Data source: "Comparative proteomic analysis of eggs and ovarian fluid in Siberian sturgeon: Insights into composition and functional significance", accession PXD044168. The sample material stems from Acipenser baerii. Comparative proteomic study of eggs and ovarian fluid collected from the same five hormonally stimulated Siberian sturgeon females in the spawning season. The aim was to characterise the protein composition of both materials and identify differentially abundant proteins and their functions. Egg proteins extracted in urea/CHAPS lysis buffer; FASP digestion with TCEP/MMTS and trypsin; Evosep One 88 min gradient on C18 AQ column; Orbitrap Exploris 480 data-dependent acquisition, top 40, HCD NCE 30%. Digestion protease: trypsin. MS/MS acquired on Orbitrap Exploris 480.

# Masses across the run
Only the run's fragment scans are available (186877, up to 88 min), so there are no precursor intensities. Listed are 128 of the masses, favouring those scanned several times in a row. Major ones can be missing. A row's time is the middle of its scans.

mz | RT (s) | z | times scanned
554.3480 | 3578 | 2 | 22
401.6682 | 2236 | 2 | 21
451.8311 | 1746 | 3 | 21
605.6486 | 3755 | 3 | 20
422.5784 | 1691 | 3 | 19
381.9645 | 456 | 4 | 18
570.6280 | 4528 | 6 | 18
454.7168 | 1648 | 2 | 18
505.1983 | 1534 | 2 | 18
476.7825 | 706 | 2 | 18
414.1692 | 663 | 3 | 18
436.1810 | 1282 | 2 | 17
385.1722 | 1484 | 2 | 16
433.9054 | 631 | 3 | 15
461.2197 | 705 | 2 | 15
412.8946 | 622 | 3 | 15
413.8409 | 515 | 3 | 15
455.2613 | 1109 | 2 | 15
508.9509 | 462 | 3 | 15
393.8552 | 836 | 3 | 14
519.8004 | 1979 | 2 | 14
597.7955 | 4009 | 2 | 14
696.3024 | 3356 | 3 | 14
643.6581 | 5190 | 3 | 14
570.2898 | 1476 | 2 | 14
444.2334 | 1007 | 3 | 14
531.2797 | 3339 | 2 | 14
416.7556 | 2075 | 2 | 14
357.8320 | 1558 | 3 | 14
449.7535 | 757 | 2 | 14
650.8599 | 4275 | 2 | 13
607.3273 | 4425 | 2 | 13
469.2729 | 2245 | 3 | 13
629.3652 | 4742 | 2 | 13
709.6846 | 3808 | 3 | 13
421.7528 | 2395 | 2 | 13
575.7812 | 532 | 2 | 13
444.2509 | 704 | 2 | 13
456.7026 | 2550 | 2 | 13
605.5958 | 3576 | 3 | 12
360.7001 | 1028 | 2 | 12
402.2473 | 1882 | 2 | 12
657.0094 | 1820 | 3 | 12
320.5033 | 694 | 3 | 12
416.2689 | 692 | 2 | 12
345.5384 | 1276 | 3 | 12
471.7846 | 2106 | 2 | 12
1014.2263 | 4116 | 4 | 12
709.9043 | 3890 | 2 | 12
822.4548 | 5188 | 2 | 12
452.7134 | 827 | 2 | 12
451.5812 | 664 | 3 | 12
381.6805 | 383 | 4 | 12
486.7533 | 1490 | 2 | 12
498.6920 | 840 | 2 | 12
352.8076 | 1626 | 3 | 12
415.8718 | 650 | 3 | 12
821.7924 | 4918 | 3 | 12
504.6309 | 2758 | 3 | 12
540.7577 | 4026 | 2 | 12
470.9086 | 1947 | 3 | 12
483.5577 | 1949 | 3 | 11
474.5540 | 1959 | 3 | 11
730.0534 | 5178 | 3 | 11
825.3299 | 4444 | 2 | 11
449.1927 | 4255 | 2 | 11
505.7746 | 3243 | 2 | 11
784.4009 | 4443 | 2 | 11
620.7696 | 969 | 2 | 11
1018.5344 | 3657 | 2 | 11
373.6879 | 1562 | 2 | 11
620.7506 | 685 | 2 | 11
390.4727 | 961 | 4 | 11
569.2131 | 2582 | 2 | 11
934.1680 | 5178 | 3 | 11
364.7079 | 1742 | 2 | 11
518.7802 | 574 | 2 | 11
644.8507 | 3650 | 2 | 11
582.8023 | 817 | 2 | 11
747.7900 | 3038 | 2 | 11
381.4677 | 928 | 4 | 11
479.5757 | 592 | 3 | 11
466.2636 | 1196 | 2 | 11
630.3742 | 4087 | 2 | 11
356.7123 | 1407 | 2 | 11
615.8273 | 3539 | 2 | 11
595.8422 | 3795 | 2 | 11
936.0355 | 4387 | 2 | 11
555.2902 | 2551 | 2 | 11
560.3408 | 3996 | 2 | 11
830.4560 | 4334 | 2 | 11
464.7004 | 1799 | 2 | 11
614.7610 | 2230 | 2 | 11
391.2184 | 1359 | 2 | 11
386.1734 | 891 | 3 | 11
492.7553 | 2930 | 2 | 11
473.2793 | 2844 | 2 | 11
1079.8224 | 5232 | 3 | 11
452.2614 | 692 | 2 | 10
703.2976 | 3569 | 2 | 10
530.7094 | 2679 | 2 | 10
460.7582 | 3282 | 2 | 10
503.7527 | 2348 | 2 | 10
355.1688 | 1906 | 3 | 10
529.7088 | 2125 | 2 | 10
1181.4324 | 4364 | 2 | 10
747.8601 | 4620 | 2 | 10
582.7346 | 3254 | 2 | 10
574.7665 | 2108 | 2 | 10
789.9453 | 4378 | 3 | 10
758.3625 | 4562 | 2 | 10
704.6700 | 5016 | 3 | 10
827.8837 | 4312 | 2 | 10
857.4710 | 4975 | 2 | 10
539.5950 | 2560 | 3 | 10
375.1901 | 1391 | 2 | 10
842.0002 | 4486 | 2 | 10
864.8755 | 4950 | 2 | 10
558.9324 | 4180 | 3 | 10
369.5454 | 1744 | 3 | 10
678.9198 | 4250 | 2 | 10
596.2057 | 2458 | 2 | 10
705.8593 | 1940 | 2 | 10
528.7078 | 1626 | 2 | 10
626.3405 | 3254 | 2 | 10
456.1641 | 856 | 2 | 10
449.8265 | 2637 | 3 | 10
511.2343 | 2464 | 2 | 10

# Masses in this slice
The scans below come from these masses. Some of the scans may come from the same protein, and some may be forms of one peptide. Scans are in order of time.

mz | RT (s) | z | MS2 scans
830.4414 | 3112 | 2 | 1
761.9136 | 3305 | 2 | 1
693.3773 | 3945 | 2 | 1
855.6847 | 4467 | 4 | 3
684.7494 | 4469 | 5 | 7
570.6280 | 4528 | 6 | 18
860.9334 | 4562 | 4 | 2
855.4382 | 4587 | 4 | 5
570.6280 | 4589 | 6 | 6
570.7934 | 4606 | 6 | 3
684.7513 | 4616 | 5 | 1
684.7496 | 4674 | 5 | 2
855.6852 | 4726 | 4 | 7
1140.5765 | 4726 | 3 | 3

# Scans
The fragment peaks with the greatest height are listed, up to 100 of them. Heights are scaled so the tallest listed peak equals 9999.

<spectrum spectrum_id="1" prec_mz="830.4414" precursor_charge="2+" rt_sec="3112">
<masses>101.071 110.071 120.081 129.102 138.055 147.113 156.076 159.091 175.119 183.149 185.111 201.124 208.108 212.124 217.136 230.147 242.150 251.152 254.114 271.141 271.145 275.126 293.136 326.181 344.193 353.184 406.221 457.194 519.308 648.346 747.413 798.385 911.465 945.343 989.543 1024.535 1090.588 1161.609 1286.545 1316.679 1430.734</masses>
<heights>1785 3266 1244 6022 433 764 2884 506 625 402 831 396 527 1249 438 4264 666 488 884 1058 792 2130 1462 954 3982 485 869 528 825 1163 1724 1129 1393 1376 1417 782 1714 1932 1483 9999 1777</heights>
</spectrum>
Interpreted peaks:
m/z 1316.68: y11
m/z 230.15: b2
m/z 344.19: b3
m/z 110.07: H immonium
m/z 156.08: y1
m/z 275.13: y2-18
m/z 1430.73: y12
m/z 747.41: y6
m/z 1090.59: y9
m/z 293.14: y2
m/z 989.54: y8
m/z 648.35: y5
m/z 326.18: b3-18
m/z 406.22: y3
m/z 519.31: y4
m/z 457.19: internal-PETE
m/z 251.15: internal-LH
Plausible peptides: {"TKNPETEIVEILHH": "high"}
Protein: Vitellogenin-like (AOXY_G13922, A0AAD8G1Q3, Acipenser oxyrinchus)

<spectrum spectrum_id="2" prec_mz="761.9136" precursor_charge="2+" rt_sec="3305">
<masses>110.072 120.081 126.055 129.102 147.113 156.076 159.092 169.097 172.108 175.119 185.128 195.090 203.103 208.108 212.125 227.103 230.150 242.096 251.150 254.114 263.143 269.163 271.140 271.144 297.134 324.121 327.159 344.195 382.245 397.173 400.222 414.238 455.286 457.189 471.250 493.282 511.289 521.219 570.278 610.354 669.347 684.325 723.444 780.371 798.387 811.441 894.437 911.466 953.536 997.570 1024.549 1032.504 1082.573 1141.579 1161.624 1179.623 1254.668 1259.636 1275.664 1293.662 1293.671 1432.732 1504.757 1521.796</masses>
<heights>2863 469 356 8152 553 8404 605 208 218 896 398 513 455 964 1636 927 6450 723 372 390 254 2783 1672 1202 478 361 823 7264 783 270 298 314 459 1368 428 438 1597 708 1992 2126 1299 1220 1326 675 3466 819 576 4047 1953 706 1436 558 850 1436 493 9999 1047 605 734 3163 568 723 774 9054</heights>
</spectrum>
Compared with scan 1, the neutral mass is about 137.06 Da lighter. Recurring here: scan 1's b2, b3 and y1. Moved by the same mass: that scan's y3 to 269.16 (y2 here), y4 to 382.25 (y3 here), y5 to 511.29 (y4 here), y6 to 610.35 (y5 here), y9 to 953.54 (y8 here).
Interpreted peaks:
m/z 1179.62: y10
m/z 156.08: y1
m/z 344.20: b3
m/z 230.15: b2
m/z 110.07: H immonium
m/z 269.16: y2
m/z 610.35: y5
m/z 570.28: b5
m/z 953.54: y8
m/z 511.29: y4
m/z 1141.58: b10
m/z 723.44: y6
m/z 669.35: internal-PETEIV
m/z 1254.67: b11
m/z 227.10: internal-PE
m/z 1082.57: y9
m/z 382.25: y3
m/z 1275.66: y11-18
m/z 1293.67: y11
m/z 1161.62: y10-18
m/z 455.29: internal-IVEI
m/z 493.28: y4-18
m/z 251.15: y2-18
Plausible peptides: {"TKNPETEIVEILH": "fairly high"}
Protein: Vitellogenin-like (AOXY_G13922, A0AAD8G1Q3, Acipenser oxyrinchus)

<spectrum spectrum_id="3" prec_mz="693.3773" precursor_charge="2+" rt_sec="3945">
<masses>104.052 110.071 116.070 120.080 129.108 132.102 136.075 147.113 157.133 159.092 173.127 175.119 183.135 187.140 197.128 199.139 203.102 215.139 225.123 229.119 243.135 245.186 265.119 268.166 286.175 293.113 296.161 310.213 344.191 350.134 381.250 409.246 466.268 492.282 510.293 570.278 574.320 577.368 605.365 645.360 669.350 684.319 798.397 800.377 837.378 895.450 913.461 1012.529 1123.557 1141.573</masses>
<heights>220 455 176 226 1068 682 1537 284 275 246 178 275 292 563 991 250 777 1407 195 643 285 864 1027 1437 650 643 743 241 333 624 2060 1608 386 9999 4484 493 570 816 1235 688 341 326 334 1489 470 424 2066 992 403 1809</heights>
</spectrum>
Interpreted peaks:
m/z 913.46: b8
m/z 1141.57: b10
m/z 800.38: b7
m/z 1012.53: b9
m/z 245.19: y2
m/z 132.10: y1
m/z 895.45: b8-18
m/z 1123.56: b10-18
m/z 344.19: b3
Plausible peptides: {"TKNPETEIVEIL": "high"}
Protein: Vitellogenin-like (AOXY_G13922, A0AAD8G1Q3, Acipenser oxyrinchus)

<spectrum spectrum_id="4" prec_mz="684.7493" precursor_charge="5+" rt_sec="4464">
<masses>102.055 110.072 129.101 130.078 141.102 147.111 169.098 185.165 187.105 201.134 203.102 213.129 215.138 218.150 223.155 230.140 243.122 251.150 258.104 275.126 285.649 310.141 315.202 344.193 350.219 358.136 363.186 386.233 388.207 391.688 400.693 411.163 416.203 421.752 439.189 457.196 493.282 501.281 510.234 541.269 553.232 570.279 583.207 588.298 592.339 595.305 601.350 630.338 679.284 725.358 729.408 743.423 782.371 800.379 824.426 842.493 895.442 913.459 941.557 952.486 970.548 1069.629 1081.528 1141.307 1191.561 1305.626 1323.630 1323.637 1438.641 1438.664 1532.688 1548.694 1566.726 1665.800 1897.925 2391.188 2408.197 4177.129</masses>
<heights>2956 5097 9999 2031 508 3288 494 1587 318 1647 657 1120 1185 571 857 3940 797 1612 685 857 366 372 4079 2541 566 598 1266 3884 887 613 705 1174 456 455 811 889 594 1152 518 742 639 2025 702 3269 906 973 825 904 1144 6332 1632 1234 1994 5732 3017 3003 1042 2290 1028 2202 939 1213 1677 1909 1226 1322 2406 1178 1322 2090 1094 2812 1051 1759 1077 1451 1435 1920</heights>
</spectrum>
Against scan 2, this peptide measures about 1896.90 Da heavier. Recurring here: that scan's b3 and b5. Moved by the same mass: scan 2's y4 to 2408.20 (y21 here).
Interpreted peaks:
m/z 129.10: y1-18
m/z 725.36: y7
m/z 800.38: b7
m/z 110.07: H immonium
m/z 315.20: y3
m/z 386.23: y4
m/z 147.11: y1
m/z 588.30: y6
m/z 824.43: y8
m/z 102.06: E immonium
m/z 1548.69: y14-18
m/z 344.19: b3
m/z 1323.63: y12
m/z 913.46: b8
m/z 952.49: y9
m/z 1438.66: y13
m/z 570.28: b5
m/z 782.37: b7-18
m/z 1665.80: y15
m/z 1081.53: y10
m/z 251.15: internal-LH
m/z 2391.19: y21-17
m/z 2408.20: y21
m/z 1305.63: y12-18
m/z 363.19: y7^2+
m/z 1191.56: y11-18
m/z 411.16: internal-HSDA
m/z 1897.93: y17-18
m/z 1566.73: y14
m/z 895.44: b8-18
m/z 457.20: internal-PETE
m/z 388.21: internal-LHH
m/z 223.16: internal-LH-28
m/z 275.13: internal-HH
m/z 541.27: y10^2+
m/z 400.69: b7^2+
m/z 391.69: b7-18^2+
m/z 358.14: internal-QN[+0.9840]N
m/z 218.15: y2
m/z 350.22: internal-HLV
m/z 141.10: internal-AP-28
m/z 169.10: internal-AP
m/z 285.65: b5^2+
Plausible peptides: {"TKNPETEIVEILHHLVQN[+0.9840]NQEQVHSDAPAK": "fairly high", "TKNPETEIVEILHHLVQNN[+0.9840]QEQVHSDAPAK": "very low"}
The site of the modification is ambiguous.
Protein: Vitellogenin-like (AOXY_G13922, A0AAD8G1Q3, Acipenser oxyrinchus)

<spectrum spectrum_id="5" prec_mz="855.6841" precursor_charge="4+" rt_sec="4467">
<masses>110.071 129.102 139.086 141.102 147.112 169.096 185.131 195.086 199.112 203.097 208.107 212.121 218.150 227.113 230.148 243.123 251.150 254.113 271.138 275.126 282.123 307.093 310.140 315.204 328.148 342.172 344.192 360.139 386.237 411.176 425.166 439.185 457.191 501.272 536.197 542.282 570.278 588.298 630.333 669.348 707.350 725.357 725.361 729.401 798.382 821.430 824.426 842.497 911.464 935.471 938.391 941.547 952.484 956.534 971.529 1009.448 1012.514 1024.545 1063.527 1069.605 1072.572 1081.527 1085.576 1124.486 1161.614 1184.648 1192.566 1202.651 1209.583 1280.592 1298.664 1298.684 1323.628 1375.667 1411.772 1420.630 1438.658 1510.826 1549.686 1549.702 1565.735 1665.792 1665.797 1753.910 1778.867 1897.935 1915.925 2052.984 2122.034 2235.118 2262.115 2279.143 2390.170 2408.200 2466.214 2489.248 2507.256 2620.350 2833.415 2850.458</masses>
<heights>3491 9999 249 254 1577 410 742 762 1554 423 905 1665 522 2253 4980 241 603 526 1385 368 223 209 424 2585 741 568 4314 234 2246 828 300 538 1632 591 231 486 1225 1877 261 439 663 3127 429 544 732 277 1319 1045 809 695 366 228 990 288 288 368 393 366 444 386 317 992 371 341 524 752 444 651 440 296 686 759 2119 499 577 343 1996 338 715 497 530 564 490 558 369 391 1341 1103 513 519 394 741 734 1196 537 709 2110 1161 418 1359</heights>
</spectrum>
The same neutral mass as scan 4, at another charge and at about the same time. Shared peaks include scan 4's y7, y8, y9, y10, y12, y13, y15 and y21.
Interpreted peaks:
m/z 129.10: y1-18
m/z 230.15: b2
m/z 344.19: b3
m/z 110.07: H immonium
m/z 725.36: y7
m/z 315.20: y3
m/z 386.24: y4
m/z 1323.63: y12
m/z 2507.26: y22
m/z 1438.66: y13
m/z 588.30: y6
m/z 212.12: b4-18^2+
m/z 457.19: internal-PETE
m/z 147.11: y1
m/z 2850.46: y25
m/z 1915.93: y17
m/z 824.43: y8
m/z 570.28: internal-PETEI
m/z 2408.20: y21
m/z 2620.35: y23
m/z 2052.98: y18
m/z 1081.53: y10
m/z 952.48: y9
m/z 328.15: internal-PET
m/z 2279.14: y20
m/z 2390.17: y21-18
m/z 1549.69: y14-17
m/z 2489.25: y22-18
m/z 935.47: y9-17
m/z 1298.66: b22^2+
m/z 707.35: y7-18
m/z 251.15: internal-LH
m/z 501.27: y5
m/z 1665.79: y15
m/z 218.15: y2
m/z 1063.53: y10-18
m/z 1192.57: y11-17
m/z 1209.58: y11
m/z 669.35: internal-PETEIV
m/z 310.14: internal-PET-18
m/z 2833.42: y25-17
m/z 169.10: internal-AP
m/z 2262.12: y20-17
m/z 1897.94: y17-18
m/z 1778.87: y16
m/z 275.13: internal-HH
m/z 1420.63: y13-18
m/z 821.43: b14^2+
m/z 141.10: internal-AP-28
m/z 360.14: internal-ETE
Plausible peptides: {"TKNPETEIVEILHHLVQN[+0.9840]NQEQVHSDAPAK": "fairly high", "TKNPETEIVEILHHLVQNN[+0.9840]QEQVHSDAPAK": "very low"}
The site of the modification is ambiguous.
Protein: Vitellogenin-like (AOXY_G13922, A0AAD8G1Q3, Acipenser oxyrinchus)

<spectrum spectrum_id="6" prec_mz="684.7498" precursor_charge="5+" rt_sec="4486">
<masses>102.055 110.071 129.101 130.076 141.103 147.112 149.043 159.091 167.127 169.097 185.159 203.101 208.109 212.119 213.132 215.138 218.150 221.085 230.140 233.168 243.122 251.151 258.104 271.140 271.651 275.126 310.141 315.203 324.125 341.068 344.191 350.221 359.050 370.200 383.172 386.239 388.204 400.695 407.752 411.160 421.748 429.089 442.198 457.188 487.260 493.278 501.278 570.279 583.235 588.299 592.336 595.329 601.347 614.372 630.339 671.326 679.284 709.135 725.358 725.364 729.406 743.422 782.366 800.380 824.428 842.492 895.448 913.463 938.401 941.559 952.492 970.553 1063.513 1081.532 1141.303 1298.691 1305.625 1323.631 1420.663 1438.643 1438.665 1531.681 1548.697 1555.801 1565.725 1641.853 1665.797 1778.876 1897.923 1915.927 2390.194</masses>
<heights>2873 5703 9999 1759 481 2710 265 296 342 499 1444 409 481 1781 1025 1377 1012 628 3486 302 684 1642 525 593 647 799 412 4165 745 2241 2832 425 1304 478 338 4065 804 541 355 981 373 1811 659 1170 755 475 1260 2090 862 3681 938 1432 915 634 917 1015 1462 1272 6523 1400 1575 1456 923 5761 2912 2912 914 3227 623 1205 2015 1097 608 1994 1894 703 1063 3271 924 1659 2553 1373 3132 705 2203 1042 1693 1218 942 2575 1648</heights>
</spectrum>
The same precursor as scan 4 and at about the same time. The peaks in common include that scan's y6, y7, y8, y9, y10, y12, y13 and y15.
Interpreted peaks:
m/z 725.36: y7
m/z 800.38: b7
m/z 110.07: H immonium
m/z 315.20: y3
m/z 386.24: y4
m/z 588.30: y6
m/z 1323.63: y12
m/z 913.46: b8
m/z 1548.70: y14-18
m/z 824.43: y8
m/z 102.06: E immonium
m/z 344.19: b3
m/z 147.11: y1
m/z 1915.93: y17
m/z 1438.67: y13
m/z 570.28: b5
m/z 952.49: y9
m/z 1081.53: y10
m/z 212.12: b4-18^2+
m/z 1665.80: y15
m/z 2390.19: y21-18
m/z 251.15: internal-LH
m/z 1778.88: y16
m/z 1305.63: y12-18
m/z 1641.85: b14
m/z 671.33: b6
m/z 218.15: y2
m/z 411.16: internal-HSDA
m/z 1897.92: y17-18
m/z 1420.66: y13-18
m/z 782.37: b7-18
m/z 895.45: b8-18
m/z 275.13: internal-HH
m/z 1063.51: y10-18
m/z 400.70: b7^2+
m/z 169.10: internal-AP
m/z 141.10: internal-AP-28
m/z 493.28: internal-EILH
m/z 350.22: internal-HLV
Plausible peptides: {"TKNPETEIVEILHHLVQN[+0.9840]NQEQVHSDAPAK": "medium"}
Protein: Vitellogenin-like (AOXY_G13922, A0AAD8G1Q3, Acipenser oxyrinchus), if the peptide is right

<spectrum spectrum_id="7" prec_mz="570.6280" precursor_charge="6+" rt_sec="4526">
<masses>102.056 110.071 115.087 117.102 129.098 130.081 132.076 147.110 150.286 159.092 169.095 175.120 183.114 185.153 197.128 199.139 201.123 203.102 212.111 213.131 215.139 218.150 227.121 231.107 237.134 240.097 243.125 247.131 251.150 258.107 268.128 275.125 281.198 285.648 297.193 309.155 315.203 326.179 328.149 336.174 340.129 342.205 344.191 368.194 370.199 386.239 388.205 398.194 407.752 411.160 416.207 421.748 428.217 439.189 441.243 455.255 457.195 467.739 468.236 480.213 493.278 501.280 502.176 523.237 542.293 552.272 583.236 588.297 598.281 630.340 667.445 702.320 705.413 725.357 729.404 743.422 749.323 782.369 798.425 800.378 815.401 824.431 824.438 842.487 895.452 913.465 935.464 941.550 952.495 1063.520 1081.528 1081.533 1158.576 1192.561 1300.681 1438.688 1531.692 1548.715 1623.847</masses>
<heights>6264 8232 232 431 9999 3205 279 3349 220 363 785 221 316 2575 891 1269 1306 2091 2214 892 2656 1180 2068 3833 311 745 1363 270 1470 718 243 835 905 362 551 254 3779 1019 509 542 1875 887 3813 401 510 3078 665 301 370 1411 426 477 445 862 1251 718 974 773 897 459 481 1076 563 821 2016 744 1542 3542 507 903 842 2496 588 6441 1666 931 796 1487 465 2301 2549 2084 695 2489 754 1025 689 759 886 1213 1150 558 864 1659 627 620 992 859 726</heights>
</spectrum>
Compared with scan 5, this peptide measures about 0.98 Da lighter. Recurring here: that scan's y2, y3, y4, y6, y7, y8, y9 and y10.
Interpreted peaks:
m/z 110.07: H immonium
m/z 725.36: y7
m/z 102.06: E immonium
m/z 344.19: b3
m/z 315.20: y3
m/z 588.30: y6
m/z 147.11: y1
m/z 386.24: y4
m/z 800.38: b7
m/z 824.43: y8
m/z 1192.56: y11-17
m/z 782.37: b7-18
m/z 411.16: internal-HSDA
m/z 201.12: y2-17
m/z 441.24: b4
m/z 1063.52: y10-18
m/z 218.15: y2
m/z 1081.53: y10
m/z 913.47: b8
m/z 326.18: b3-18
m/z 457.20: internal-PETE
m/z 468.24: y9-17^2+
m/z 342.21: internal-EIV
m/z 952.50: y9
m/z 1548.72: y14-17
m/z 467.74: y9-18^2+
m/z 895.45: b8-18
m/z 552.27: b5-18
m/z 1623.85: b14-18
m/z 935.46: y9-17
m/z 297.19: y3-18
m/z 336.17: b6^2+
m/z 328.15: internal-PET
m/z 493.28: internal-EILH
m/z 285.65: b5^2+
Plausible peptides: {"TKNPETEIVEILHHLVQNNQEQVHSDAPAK": "high"}
Protein: Vitellogenin-like (AOXY_G13922, A0AAD8G1Q3, Acipenser oxyrinchus)

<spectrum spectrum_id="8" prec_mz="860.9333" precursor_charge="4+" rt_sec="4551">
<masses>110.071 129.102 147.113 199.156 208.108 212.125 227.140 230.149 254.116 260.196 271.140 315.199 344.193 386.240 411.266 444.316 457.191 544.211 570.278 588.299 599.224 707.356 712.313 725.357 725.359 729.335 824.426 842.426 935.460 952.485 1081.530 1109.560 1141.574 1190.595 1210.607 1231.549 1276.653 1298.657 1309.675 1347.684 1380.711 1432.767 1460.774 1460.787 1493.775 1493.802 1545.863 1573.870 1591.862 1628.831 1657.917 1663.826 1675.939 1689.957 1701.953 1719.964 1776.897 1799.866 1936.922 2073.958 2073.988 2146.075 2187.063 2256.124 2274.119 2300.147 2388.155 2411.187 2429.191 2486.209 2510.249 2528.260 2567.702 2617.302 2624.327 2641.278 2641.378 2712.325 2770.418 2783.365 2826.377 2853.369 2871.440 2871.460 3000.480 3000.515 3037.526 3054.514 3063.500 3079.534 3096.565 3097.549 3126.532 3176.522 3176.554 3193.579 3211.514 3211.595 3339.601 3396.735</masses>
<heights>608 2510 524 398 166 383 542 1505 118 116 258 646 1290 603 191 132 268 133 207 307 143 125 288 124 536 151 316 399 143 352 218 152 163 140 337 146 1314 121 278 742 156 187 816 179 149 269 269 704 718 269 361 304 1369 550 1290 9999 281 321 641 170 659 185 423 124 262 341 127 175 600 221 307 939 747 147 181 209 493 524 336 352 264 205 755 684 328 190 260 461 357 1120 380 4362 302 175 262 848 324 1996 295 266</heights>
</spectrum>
Interpreted peaks: no ion series assigned
Plausible peptides: unidentified

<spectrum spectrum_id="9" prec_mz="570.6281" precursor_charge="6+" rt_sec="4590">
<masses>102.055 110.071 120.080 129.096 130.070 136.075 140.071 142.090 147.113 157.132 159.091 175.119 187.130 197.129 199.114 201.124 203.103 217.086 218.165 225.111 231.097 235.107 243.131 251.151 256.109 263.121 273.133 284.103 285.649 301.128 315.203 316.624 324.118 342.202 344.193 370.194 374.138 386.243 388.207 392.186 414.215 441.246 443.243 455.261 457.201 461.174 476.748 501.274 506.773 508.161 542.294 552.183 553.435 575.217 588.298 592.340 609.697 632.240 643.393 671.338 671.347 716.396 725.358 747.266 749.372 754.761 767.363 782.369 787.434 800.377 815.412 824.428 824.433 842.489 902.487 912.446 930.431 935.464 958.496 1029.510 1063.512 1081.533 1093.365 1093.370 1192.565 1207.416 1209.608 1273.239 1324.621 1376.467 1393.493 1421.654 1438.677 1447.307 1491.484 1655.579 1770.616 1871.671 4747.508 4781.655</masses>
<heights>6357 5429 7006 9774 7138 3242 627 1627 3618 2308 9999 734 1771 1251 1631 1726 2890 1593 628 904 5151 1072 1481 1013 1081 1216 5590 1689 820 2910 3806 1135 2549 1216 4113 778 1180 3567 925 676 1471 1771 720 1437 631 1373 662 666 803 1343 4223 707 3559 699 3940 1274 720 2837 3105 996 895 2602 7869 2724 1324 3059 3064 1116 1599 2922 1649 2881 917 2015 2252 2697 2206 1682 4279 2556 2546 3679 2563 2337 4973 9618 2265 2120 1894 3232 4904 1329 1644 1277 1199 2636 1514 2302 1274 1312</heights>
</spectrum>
The same precursor as scan 7. The peaks in common include scan 7's b7, y1, y3, y4, y6, y7, y8 and y10.
Interpreted peaks:
m/z 725.36: y7
m/z 102.06: E immonium
m/z 110.07: H immonium
m/z 1192.57: y11-17
m/z 344.19: b3
m/z 588.30: y6
m/z 315.20: y3
m/z 1081.53: y10
m/z 147.11: y1
m/z 386.24: y4
m/z 800.38: b7
m/z 824.43: y8
m/z 1063.51: y10-18
m/z 1209.61: y11
m/z 441.25: b4
m/z 201.12: y2-17
m/z 935.46: y9-17
m/z 455.26: internal-LVQN
m/z 342.20: internal-EIV
m/z 782.37: b7-18
m/z 671.34: b6
m/z 388.21: internal-LHH
m/z 285.65: b5^2+
m/z 506.77: b9^2+
m/z 392.19: b7-17^2+
m/z 501.27: y5
m/z 476.75: y9^2+
Plausible peptides: {"TKNPETEIVEILHHLVQNNQEQVHSDAPAK": "high"}
Protein: Vitellogenin-like (AOXY_G13922, A0AAD8G1Q3, Acipenser oxyrinchus)

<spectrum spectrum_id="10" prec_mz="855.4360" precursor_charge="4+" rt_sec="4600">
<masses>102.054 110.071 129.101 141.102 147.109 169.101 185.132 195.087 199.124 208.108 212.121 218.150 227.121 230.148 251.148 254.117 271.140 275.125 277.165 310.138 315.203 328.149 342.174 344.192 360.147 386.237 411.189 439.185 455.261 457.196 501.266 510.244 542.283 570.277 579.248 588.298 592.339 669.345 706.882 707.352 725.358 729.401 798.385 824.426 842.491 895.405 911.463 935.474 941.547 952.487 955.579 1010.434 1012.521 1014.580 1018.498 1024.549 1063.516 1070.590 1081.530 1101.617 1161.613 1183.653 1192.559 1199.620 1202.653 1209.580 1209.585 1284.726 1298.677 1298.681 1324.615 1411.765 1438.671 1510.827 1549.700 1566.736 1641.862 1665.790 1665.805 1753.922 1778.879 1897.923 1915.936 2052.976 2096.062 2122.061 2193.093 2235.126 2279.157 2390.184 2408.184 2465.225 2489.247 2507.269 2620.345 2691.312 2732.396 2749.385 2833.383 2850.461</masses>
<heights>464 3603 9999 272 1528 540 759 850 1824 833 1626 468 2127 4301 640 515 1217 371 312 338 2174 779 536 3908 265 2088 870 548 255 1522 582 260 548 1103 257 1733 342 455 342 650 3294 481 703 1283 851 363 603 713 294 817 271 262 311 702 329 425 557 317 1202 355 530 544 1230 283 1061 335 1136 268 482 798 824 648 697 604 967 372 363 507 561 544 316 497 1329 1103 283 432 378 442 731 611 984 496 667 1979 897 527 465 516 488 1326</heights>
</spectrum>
The same neutral mass as scan 7, at another charge. The peaks in common include scan 7's y2, y3, y4, y6, y7, y8, y9 and y10.
Interpreted peaks:
m/z 129.10: y1-18
m/z 230.15: b2
m/z 344.19: b3
m/z 110.07: H immonium
m/z 725.36: y7
m/z 315.20: y3
m/z 386.24: y4
m/z 588.30: y6
m/z 212.12: b4-18^2+
m/z 457.20: internal-PETE
m/z 824.43: y8
m/z 1192.56: y11-17
m/z 1081.53: y10
m/z 1209.59: y11
m/z 570.28: internal-PETEI
m/z 952.49: y9
m/z 328.15: internal-PET
m/z 2489.25: y22-17
m/z 707.35: y7-18
m/z 2390.18: y21-17
m/z 501.27: y5
m/z 1063.52: y10-18
m/z 342.17: internal-VQN
m/z 1897.92: y17-17
m/z 218.15: y2
m/z 102.05: E immonium
m/z 669.35: internal-PETEIV
m/z 1641.86: b14
m/z 310.14: internal-PET-18
m/z 1012.52: b9
m/z 455.26: internal-LVQN
Plausible peptides: {"TKNPETEIVEILHHLVQNNQEQVHSDAPAK": "high"}
Protein: Vitellogenin-like (AOXY_G13922, A0AAD8G1Q3, Acipenser oxyrinchus)

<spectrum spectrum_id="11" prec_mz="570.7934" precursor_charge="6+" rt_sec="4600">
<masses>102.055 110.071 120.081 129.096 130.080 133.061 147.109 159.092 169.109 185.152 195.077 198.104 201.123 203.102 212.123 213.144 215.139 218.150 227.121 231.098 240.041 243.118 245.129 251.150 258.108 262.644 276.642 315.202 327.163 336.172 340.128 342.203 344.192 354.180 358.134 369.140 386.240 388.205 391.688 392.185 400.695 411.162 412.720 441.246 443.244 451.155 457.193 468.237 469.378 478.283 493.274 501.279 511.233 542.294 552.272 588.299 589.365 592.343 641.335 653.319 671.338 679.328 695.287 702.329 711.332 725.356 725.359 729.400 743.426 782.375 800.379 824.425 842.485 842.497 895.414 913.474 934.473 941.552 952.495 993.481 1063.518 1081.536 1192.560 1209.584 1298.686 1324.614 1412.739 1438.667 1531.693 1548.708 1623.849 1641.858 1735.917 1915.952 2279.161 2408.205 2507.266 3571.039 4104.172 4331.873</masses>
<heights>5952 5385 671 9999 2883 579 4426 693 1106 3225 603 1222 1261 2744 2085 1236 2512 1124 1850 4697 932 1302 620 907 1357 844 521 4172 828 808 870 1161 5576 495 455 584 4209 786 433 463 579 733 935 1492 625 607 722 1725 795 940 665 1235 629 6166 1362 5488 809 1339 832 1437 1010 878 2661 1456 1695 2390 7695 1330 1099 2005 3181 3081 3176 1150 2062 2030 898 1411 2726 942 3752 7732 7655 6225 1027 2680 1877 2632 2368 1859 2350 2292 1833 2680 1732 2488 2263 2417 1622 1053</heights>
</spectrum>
The same neutral mass as scan 4, in a different charge state, but 2 min later. A modification may sit on another residue here, which would move the fragments between the two sites. Shared peaks include scan 4's y4, y6, y7, y8, y9, y10, y13 and y21.
Interpreted peaks:
m/z 1081.54: y10
m/z 1192.56: y11-17
m/z 1209.58: y11
m/z 102.06: E immonium
m/z 344.19: b3
m/z 588.30: y6
m/z 110.07: H immonium
m/z 231.10: internal-ET
m/z 386.24: y4
m/z 315.20: y3
m/z 1063.52: y10-18
m/z 800.38: b7
m/z 824.43: y8
m/z 203.10: internal-ET-28
m/z 952.50: y9
m/z 1324.61: y12
m/z 1915.95: y17
m/z 1438.67: y13
m/z 2408.21: y21
m/z 725.36: y7
m/z 1623.85: b14-18
m/z 1641.86: b14
m/z 2507.27: y22
m/z 212.12: b4-18^2+
m/z 913.47: b8
m/z 782.38: b7-18
m/z 1548.71: y14-18
m/z 2279.16: y20
m/z 468.24: y9-17^2+
m/z 441.25: b4
m/z 653.32: b6-18
m/z 552.27: b5-18
m/z 258.11: internal-QE
m/z 201.12: y2-17
m/z 342.20: internal-EIV
m/z 218.15: y2
m/z 671.34: b6
m/z 412.72: y8^2+
m/z 251.15: internal-LH
m/z 934.47: y9-18
m/z 340.13: internal-HSD
m/z 327.16: b3-17
m/z 336.17: b6^2+
m/z 411.16: internal-HSDA
m/z 457.19: internal-PETE
m/z 493.27: internal-EILH
m/z 400.70: b7^2+
m/z 276.64: b5-18^2+
m/z 354.18: y7-18^2+
m/z 392.19: b7-17^2+
m/z 358.13: internal-QNN[+0.9840]
m/z 391.69: b7-18^2+
Plausible peptides: {"TKNPETEIVEILHHLVQNN[+0.9840]QEQVHSDAPAK": "fairly high"}
Protein: Vitellogenin-like (AOXY_G13922, A0AAD8G1Q3, Acipenser oxyrinchus)

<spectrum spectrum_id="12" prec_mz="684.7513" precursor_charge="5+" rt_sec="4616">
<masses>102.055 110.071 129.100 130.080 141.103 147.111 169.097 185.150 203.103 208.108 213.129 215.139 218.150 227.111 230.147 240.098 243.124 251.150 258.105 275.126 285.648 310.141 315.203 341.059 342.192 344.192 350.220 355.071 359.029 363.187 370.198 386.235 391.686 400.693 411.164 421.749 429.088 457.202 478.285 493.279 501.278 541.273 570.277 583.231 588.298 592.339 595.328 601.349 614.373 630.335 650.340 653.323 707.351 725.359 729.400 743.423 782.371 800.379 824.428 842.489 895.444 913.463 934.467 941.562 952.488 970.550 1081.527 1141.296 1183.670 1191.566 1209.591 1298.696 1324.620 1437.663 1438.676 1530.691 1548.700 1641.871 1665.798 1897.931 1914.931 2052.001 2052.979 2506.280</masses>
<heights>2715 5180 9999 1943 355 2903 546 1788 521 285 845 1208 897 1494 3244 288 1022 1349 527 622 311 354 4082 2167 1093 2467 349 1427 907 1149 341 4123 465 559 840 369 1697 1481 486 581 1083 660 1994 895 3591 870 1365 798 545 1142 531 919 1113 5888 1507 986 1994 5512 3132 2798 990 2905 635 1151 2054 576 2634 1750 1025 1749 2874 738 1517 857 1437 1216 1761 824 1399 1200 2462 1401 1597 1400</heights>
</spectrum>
Interpreted peaks:
m/z 725.36: y7
m/z 800.38: b7
m/z 110.07: H immonium
m/z 386.24: y4
m/z 315.20: y3
m/z 588.30: y6
m/z 230.15: b2
m/z 824.43: y8
m/z 913.46: b8
m/z 147.11: y1
m/z 1209.59: y11
m/z 102.06: E immonium
m/z 1081.53: y10
m/z 344.19: b3
m/z 1914.93: y17
m/z 952.49: y9
m/z 570.28: internal-PETEI
m/z 782.37: b7-18
m/z 1548.70: y14-17
m/z 1191.57: y11-18
m/z 1438.68: y13 iso1
m/z 2052.00: y18
m/z 2506.28: y22
m/z 251.15: internal-LH
m/z 1897.93: y17-17
m/z 363.19: y7^2+
m/z 707.35: y7-18
m/z 895.44: b8-18
m/z 653.32: b6-18
m/z 218.15: y2
m/z 1437.66: y13
m/z 411.16: internal-HSDA
m/z 1641.87: b14
m/z 541.27: y10^2+
m/z 934.47: y9-18
m/z 275.13: internal-HH
m/z 493.28: internal-EILH
m/z 400.69: b7^2+
m/z 169.10: internal-AP
m/z 391.69: b7-18^2+
m/z 141.10: internal-AP-28
m/z 350.22: internal-HLV
m/z 285.65: b5^2+
Plausible peptides: {"TKNPETEIVEILHHLVQNNQEQVHSDAPAK isolated at M+1": "low", "TKNPETEIVEILHHLVQNN[+0.9840]QEQVHSDAPAK": "very low"}
Either deamidation, or the instrument picked a heavier isotope.
Protein: Vitellogenin-like (AOXY_G13922, A0AAD8G1Q3, Acipenser oxyrinchus), if the peptide is right

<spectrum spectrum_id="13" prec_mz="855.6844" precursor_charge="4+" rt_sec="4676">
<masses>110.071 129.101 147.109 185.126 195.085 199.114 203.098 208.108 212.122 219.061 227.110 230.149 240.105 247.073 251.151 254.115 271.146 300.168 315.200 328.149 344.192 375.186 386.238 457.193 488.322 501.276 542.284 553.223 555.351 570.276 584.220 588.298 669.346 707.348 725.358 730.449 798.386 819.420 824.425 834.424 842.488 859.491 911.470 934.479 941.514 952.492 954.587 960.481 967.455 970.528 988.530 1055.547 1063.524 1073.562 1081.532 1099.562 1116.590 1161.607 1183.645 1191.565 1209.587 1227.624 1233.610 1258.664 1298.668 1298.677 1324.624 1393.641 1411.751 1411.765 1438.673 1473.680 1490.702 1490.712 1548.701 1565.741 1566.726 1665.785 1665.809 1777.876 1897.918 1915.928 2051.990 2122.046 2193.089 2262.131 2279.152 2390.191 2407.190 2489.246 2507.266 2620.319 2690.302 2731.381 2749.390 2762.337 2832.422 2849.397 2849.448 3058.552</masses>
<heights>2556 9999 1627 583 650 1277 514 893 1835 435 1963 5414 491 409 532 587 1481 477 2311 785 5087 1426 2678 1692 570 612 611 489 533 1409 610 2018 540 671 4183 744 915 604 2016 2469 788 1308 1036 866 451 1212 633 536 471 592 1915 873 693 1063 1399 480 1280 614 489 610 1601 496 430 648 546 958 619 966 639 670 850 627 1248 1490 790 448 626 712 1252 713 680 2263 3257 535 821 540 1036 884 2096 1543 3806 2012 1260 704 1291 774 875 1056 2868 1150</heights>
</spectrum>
The same precursor as scan 5, but 3 min later. A modification may sit on another residue here, which would move the fragments between the two sites. Shared peaks include that scan's y10, y11, y13, y15, y17, y20, y22 and y23.
Interpreted peaks:
m/z 129.10: y1-18
m/z 230.15: b2
m/z 344.19: b3
m/z 725.36: y7
m/z 2507.27: y22
m/z 386.24: y4
m/z 110.07: H immonium
m/z 315.20: y3
m/z 1915.93: y17
m/z 588.30: y6
m/z 824.43: y8
m/z 2620.32: y23
m/z 212.12: b4-18^2+
m/z 457.19: internal-PETE
m/z 1209.59: y11
m/z 2489.25: y22-18
m/z 570.28: internal-PETEI
m/z 1081.53: y10
m/z 2749.39: y24
m/z 952.49: y9
m/z 3058.55: y27-18
m/z 2279.15: y20
m/z 2390.19: y21-18
m/z 2832.42: b24
m/z 934.48: y9-18
m/z 1438.67: y13
m/z 1548.70: y14-18
m/z 328.15: internal-PET
m/z 1665.79: y15
m/z 2731.38: y24-18
m/z 1063.52: y10-18
m/z 1897.92: y17-18
m/z 707.35: y7-18
m/z 1566.73: y14
m/z 1324.62: y12
m/z 1161.61: b20-17^2+
m/z 501.28: y5
m/z 1191.57: y11-18
m/z 1298.67: b22^2+
m/z 669.35: internal-PETEIV
m/z 2262.13: y20-17
m/z 251.15: internal-LH
Plausible peptides: {"TKNPETEIVEILHHLVQNN[+0.9840]QEQVHSDAPAK": "medium", "TKNPETEIVEILHHLVQN[+0.9840]NQEQVHSDAPAK": "very low"}
The site of the modification is ambiguous.
Protein: Vitellogenin-like (AOXY_G13922, A0AAD8G1Q3, Acipenser oxyrinchus)

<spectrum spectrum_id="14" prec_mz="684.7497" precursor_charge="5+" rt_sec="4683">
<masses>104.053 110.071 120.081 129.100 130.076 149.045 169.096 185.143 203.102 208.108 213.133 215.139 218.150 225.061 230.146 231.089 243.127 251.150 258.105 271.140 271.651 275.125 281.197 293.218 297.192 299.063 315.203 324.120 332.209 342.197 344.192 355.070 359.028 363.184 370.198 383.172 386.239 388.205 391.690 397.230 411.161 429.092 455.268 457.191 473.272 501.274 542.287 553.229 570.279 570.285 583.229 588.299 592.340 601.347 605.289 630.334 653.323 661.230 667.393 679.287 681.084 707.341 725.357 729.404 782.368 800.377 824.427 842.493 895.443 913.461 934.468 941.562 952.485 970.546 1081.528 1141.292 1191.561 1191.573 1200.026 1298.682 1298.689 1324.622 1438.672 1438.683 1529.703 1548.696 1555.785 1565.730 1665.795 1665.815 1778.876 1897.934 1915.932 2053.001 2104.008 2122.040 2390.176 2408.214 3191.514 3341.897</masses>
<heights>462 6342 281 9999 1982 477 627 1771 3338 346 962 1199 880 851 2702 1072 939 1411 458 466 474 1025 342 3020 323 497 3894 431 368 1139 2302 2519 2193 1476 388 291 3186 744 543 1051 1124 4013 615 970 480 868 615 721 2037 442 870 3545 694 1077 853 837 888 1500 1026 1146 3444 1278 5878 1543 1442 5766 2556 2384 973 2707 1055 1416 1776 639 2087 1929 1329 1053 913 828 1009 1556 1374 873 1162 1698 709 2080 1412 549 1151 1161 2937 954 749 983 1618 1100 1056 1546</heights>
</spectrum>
Same precursor as scan 4, but 4 min later. A modification may sit on another residue here, which would move the fragments between the two sites. The peaks in common include that scan's y7, y7^2+, y8, y9, y10, y13, y15 and y21.
Interpreted peaks:
m/z 110.07: H immonium
m/z 725.36: y7
m/z 800.38: b7
m/z 315.20: y3
m/z 588.30: y6
m/z 386.24: y4
m/z 1915.93: y17
m/z 913.46: b8
m/z 230.15: b2
m/z 824.43: y8
m/z 344.19: b3
m/z 1081.53: y10
m/z 570.28: internal-PETEI
m/z 952.49: y9
m/z 1548.70: y14-18
m/z 2390.18: y21-18
m/z 1324.62: y12
m/z 363.18: y7^2+
m/z 782.37: b7-18
m/z 1665.80: y15
m/z 251.15: internal-LH
m/z 1438.67: y13
m/z 707.34: y7-18
m/z 1897.93: y17-18
m/z 1778.88: y16
m/z 411.16: internal-HSDA
m/z 2408.21: y21
m/z 934.47: y9-18
m/z 1191.57: y11-18
m/z 275.13: internal-HH
m/z 895.44: b8-18
m/z 457.19: internal-PETE
m/z 2053.00: y18
m/z 653.32: b6-18
m/z 218.15: y2
m/z 501.27: y5
m/z 605.29: y11^2+
m/z 169.10: internal-AP
m/z 391.69: b7-18^2+
m/z 570.29: b5
m/z 297.19: y3-18
Plausible peptides: {"TKNPETEIVEILHHLVQNN[+0.9840]QEQVHSDAPAK": "medium", "TKNPETEIVEILHHLVQN[+0.9840]NQEQVHSDAPAK": "very low"}
The site of the modification is ambiguous.
Protein: Vitellogenin-like (AOXY_G13922, A0AAD8G1Q3, Acipenser oxyrinchus)

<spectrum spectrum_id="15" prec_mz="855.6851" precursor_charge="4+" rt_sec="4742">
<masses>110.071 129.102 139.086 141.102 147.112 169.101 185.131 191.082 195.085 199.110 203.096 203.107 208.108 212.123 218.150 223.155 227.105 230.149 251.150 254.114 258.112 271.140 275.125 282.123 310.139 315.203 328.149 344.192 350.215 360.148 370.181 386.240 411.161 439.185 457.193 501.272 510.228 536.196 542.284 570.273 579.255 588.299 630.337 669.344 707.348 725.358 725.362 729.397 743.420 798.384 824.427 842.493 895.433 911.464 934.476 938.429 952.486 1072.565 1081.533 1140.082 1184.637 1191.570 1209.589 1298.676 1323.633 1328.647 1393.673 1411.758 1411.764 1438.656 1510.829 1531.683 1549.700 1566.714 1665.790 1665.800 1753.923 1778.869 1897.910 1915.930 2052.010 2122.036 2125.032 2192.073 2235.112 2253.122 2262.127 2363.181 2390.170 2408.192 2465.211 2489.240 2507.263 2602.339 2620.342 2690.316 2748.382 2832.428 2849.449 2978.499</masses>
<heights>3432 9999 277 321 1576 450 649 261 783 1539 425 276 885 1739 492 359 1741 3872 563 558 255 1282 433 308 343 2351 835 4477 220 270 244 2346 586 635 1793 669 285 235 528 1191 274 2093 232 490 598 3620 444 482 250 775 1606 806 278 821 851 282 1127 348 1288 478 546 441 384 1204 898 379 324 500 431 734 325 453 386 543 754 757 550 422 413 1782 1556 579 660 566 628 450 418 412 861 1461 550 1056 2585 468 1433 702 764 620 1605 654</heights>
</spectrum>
The same neutral mass as scan 4, in a different charge state, but 5 min later. Shared peaks include scan 4's y8, y9, y10, y12, y13, y14, y15 and y21.
Interpreted peaks:
m/z 129.10: y1-18
m/z 344.19: b3
m/z 230.15: b2
m/z 725.36: y7
m/z 110.07: H immonium
m/z 2507.26: y22
m/z 315.20: y3
m/z 386.24: y4
m/z 588.30: y6
m/z 457.19: internal-PETE
m/z 1915.93: y17
m/z 212.12: b4-18^2+
m/z 824.43: y8
m/z 147.11: y1
m/z 2408.19: y21
m/z 2620.34: y23
m/z 1081.53: y10
m/z 570.27: internal-PETEI
m/z 952.49: y9
m/z 2489.24: y22-18
m/z 1323.63: y12
m/z 2390.17: y21-18
m/z 934.48: y9-18
m/z 328.15: internal-PET
m/z 1665.79: y15
m/z 1438.66: y13
m/z 501.27: y5
m/z 2832.43: b24
m/z 707.35: y7-18
m/z 411.16: internal-HSDA
m/z 251.15: internal-LH
m/z 1566.71: y14
m/z 218.15: y2
m/z 669.34: internal-PETEIV
m/z 1140.08: y20^2+
m/z 2602.34: y23-18
m/z 1191.57: y11-18
m/z 275.13: internal-HH
m/z 1778.87: y16
m/z 2262.13: y20-17
m/z 1897.91: y17-18
m/z 1549.70: y14-17
m/z 1209.59: y11
m/z 223.16: internal-LH-28
m/z 310.14: internal-PET-18
Plausible peptides: {"TKNPETEIVEILHHLVQN[+0.9840]NQEQVHSDAPAK": "fairly high", "TKNPETEIVEILHHLVQNN[+0.9840]QEQVHSDAPAK": "very low"}
The site of the modification is ambiguous.
Protein: Vitellogenin-like (AOXY_G13922, A0AAD8G1Q3, Acipenser oxyrinchus)

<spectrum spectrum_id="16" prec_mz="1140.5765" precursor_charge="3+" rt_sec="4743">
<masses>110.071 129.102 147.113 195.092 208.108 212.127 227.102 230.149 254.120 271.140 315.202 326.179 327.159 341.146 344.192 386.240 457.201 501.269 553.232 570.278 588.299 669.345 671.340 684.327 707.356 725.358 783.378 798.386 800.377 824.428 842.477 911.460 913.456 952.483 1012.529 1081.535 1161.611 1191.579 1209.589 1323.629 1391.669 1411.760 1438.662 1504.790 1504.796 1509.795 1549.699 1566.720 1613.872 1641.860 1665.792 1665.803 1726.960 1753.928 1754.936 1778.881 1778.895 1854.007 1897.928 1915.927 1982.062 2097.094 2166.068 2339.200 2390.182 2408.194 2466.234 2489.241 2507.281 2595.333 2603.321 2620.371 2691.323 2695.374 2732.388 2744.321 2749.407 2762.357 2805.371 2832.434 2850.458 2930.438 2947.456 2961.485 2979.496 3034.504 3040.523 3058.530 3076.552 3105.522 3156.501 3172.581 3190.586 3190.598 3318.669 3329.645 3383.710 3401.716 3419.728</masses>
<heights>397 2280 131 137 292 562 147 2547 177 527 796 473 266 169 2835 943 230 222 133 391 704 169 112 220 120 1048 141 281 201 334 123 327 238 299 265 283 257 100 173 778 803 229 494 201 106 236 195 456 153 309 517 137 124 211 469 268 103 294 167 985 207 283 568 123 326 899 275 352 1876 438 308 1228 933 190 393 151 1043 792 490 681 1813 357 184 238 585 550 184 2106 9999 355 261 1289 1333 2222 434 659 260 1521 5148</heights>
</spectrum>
Same neutral mass as scan 5, at another charge, but 5 min later. The peaks in common include scan 5's y13, y15, y16, y17, y21, y22, y23 and y25.
Interpreted peaks:
m/z 3076.55: y27
m/z 3419.73: p
m/z 344.19: b3
m/z 230.15: b2
m/z 129.10: y1-18
m/z 3058.53: y27-18
m/z 2507.28: y22
m/z 2850.46: y25
m/z 3190.59: y28
m/z 3172.58: y28-18
m/z 2620.37: y23
m/z 725.36: y7
m/z 2749.41: y24
m/z 1915.93: y17
m/z 386.24: y4
m/z 2408.19: y21
m/z 315.20: y3
m/z 1323.63: y12
m/z 588.30: y6
m/z 2832.43: b24
m/z 2979.50: y26
m/z 2166.07: y19
m/z 3034.50: b26
m/z 1665.79: y15
m/z 1438.66: y13
m/z 326.18: b3-18
m/z 1754.94: b15
m/z 1566.72: y14
m/z 3318.67: y29
m/z 110.07: H immonium
m/z 2732.39: y24-17
m/z 570.28: b5
m/z 3105.52: b27
m/z 2489.24: y22-18
m/z 824.43: y8
m/z 2390.18: y21-18
m/z 1641.86: b14
m/z 2603.32: y23-17
m/z 952.48: y9
m/z 1854.01: b16
m/z 1081.54: y10
m/z 2097.09: b18
m/z 1778.88: y16
m/z 1012.53: b9
m/z 1161.61: b20-17^2+
m/z 913.46: b8
m/z 2961.49: y26-18
m/z 457.20: internal-VQN[+0.9840]N
m/z 501.27: y5
m/z 1982.06: b17
m/z 800.38: b7
m/z 1549.70: y14-17
m/z 2695.37: b23
m/z 1209.59: y11
m/z 669.35: internal-PETEIV
m/z 341.15: internal-NPE
m/z 1897.93: y17-18
m/z 1613.87: a14
m/z 227.10: internal-PE
m/z 147.11: y1
m/z 1726.96: a15
m/z 2339.20: b20
m/z 707.36: y7-18
m/z 671.34: b6
m/z 1504.80: b13
m/z 1191.58: y11-18
Plausible peptides: {"TKNPETEIVEILHHLVQN[+0.9840]NQEQVHSDAPAK": "high"}
Protein: Vitellogenin-like (AOXY_G13922, A0AAD8G1Q3, Acipenser oxyrinchus)

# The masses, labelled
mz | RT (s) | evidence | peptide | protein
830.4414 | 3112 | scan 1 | TKNPETEIVEILHH | Vitellogenin-like (A0AAD8G1Q3)
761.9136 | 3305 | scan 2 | TKNPETEIVEILH | Vitellogenin-like (A0AAD8G1Q3)
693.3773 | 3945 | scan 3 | TKNPETEIVEIL | Vitellogenin-like (A0AAD8G1Q3)
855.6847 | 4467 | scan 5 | TKNPETEIVEILHHLVQN[+0.9840]NQEQVHSDAPAK (site uncertain) | Vitellogenin-like (A0AAD8G1Q3)
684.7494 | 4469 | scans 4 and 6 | TKNPETEIVEILHHLVQN[+0.9840]NQEQVHSDAPAK (site uncertain) | Vitellogenin-like (A0AAD8G1Q3)
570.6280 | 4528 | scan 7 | TKNPETEIVEILHHLVQNNQEQVHSDAPAK | Vitellogenin-like (A0AAD8G1Q3)
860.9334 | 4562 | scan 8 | unknown | -
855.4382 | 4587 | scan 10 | TKNPETEIVEILHHLVQNNQEQVHSDAPAK | Vitellogenin-like (A0AAD8G1Q3)
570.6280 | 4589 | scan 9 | TKNPETEIVEILHHLVQNNQEQVHSDAPAK | Vitellogenin-like (A0AAD8G1Q3)
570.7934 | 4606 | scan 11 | TKNPETEIVEILHHLVQNN[+0.9840]QEQVHSDAPAK | Vitellogenin-like (A0AAD8G1Q3)
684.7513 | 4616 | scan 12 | TKNPETEIVEILHHLVQNNQEQVHSDAPAK isolated at M+1 (uncertain) | Vitellogenin-like (A0AAD8G1Q3), if the peptide is right
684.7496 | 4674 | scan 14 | TKNPETEIVEILHHLVQNN[+0.9840]QEQVHSDAPAK (site uncertain) | Vitellogenin-like (A0AAD8G1Q3)
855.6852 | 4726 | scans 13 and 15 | TKNPETEIVEILHHLVQN[+0.9840]NQEQVHSDAPAK (site uncertain) | Vitellogenin-like (A0AAD8G1Q3)
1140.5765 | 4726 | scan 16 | TKNPETEIVEILHHLVQN[+0.9840]NQEQVHSDAPAK | Vitellogenin-like (A0AAD8G1Q3)

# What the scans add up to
- Scans 1, 2, 3, 4, 5, 7, 9, 10, 11, 13, 14, 15 and 16: 4 peptides of Vitellogenin-like (AOXY_G13922, A0AAD8G1Q3, Acipenser oxyrinchus). These scans cover residues 303-332 of its 1749 residues. Scans 6 and 12 may belong here too.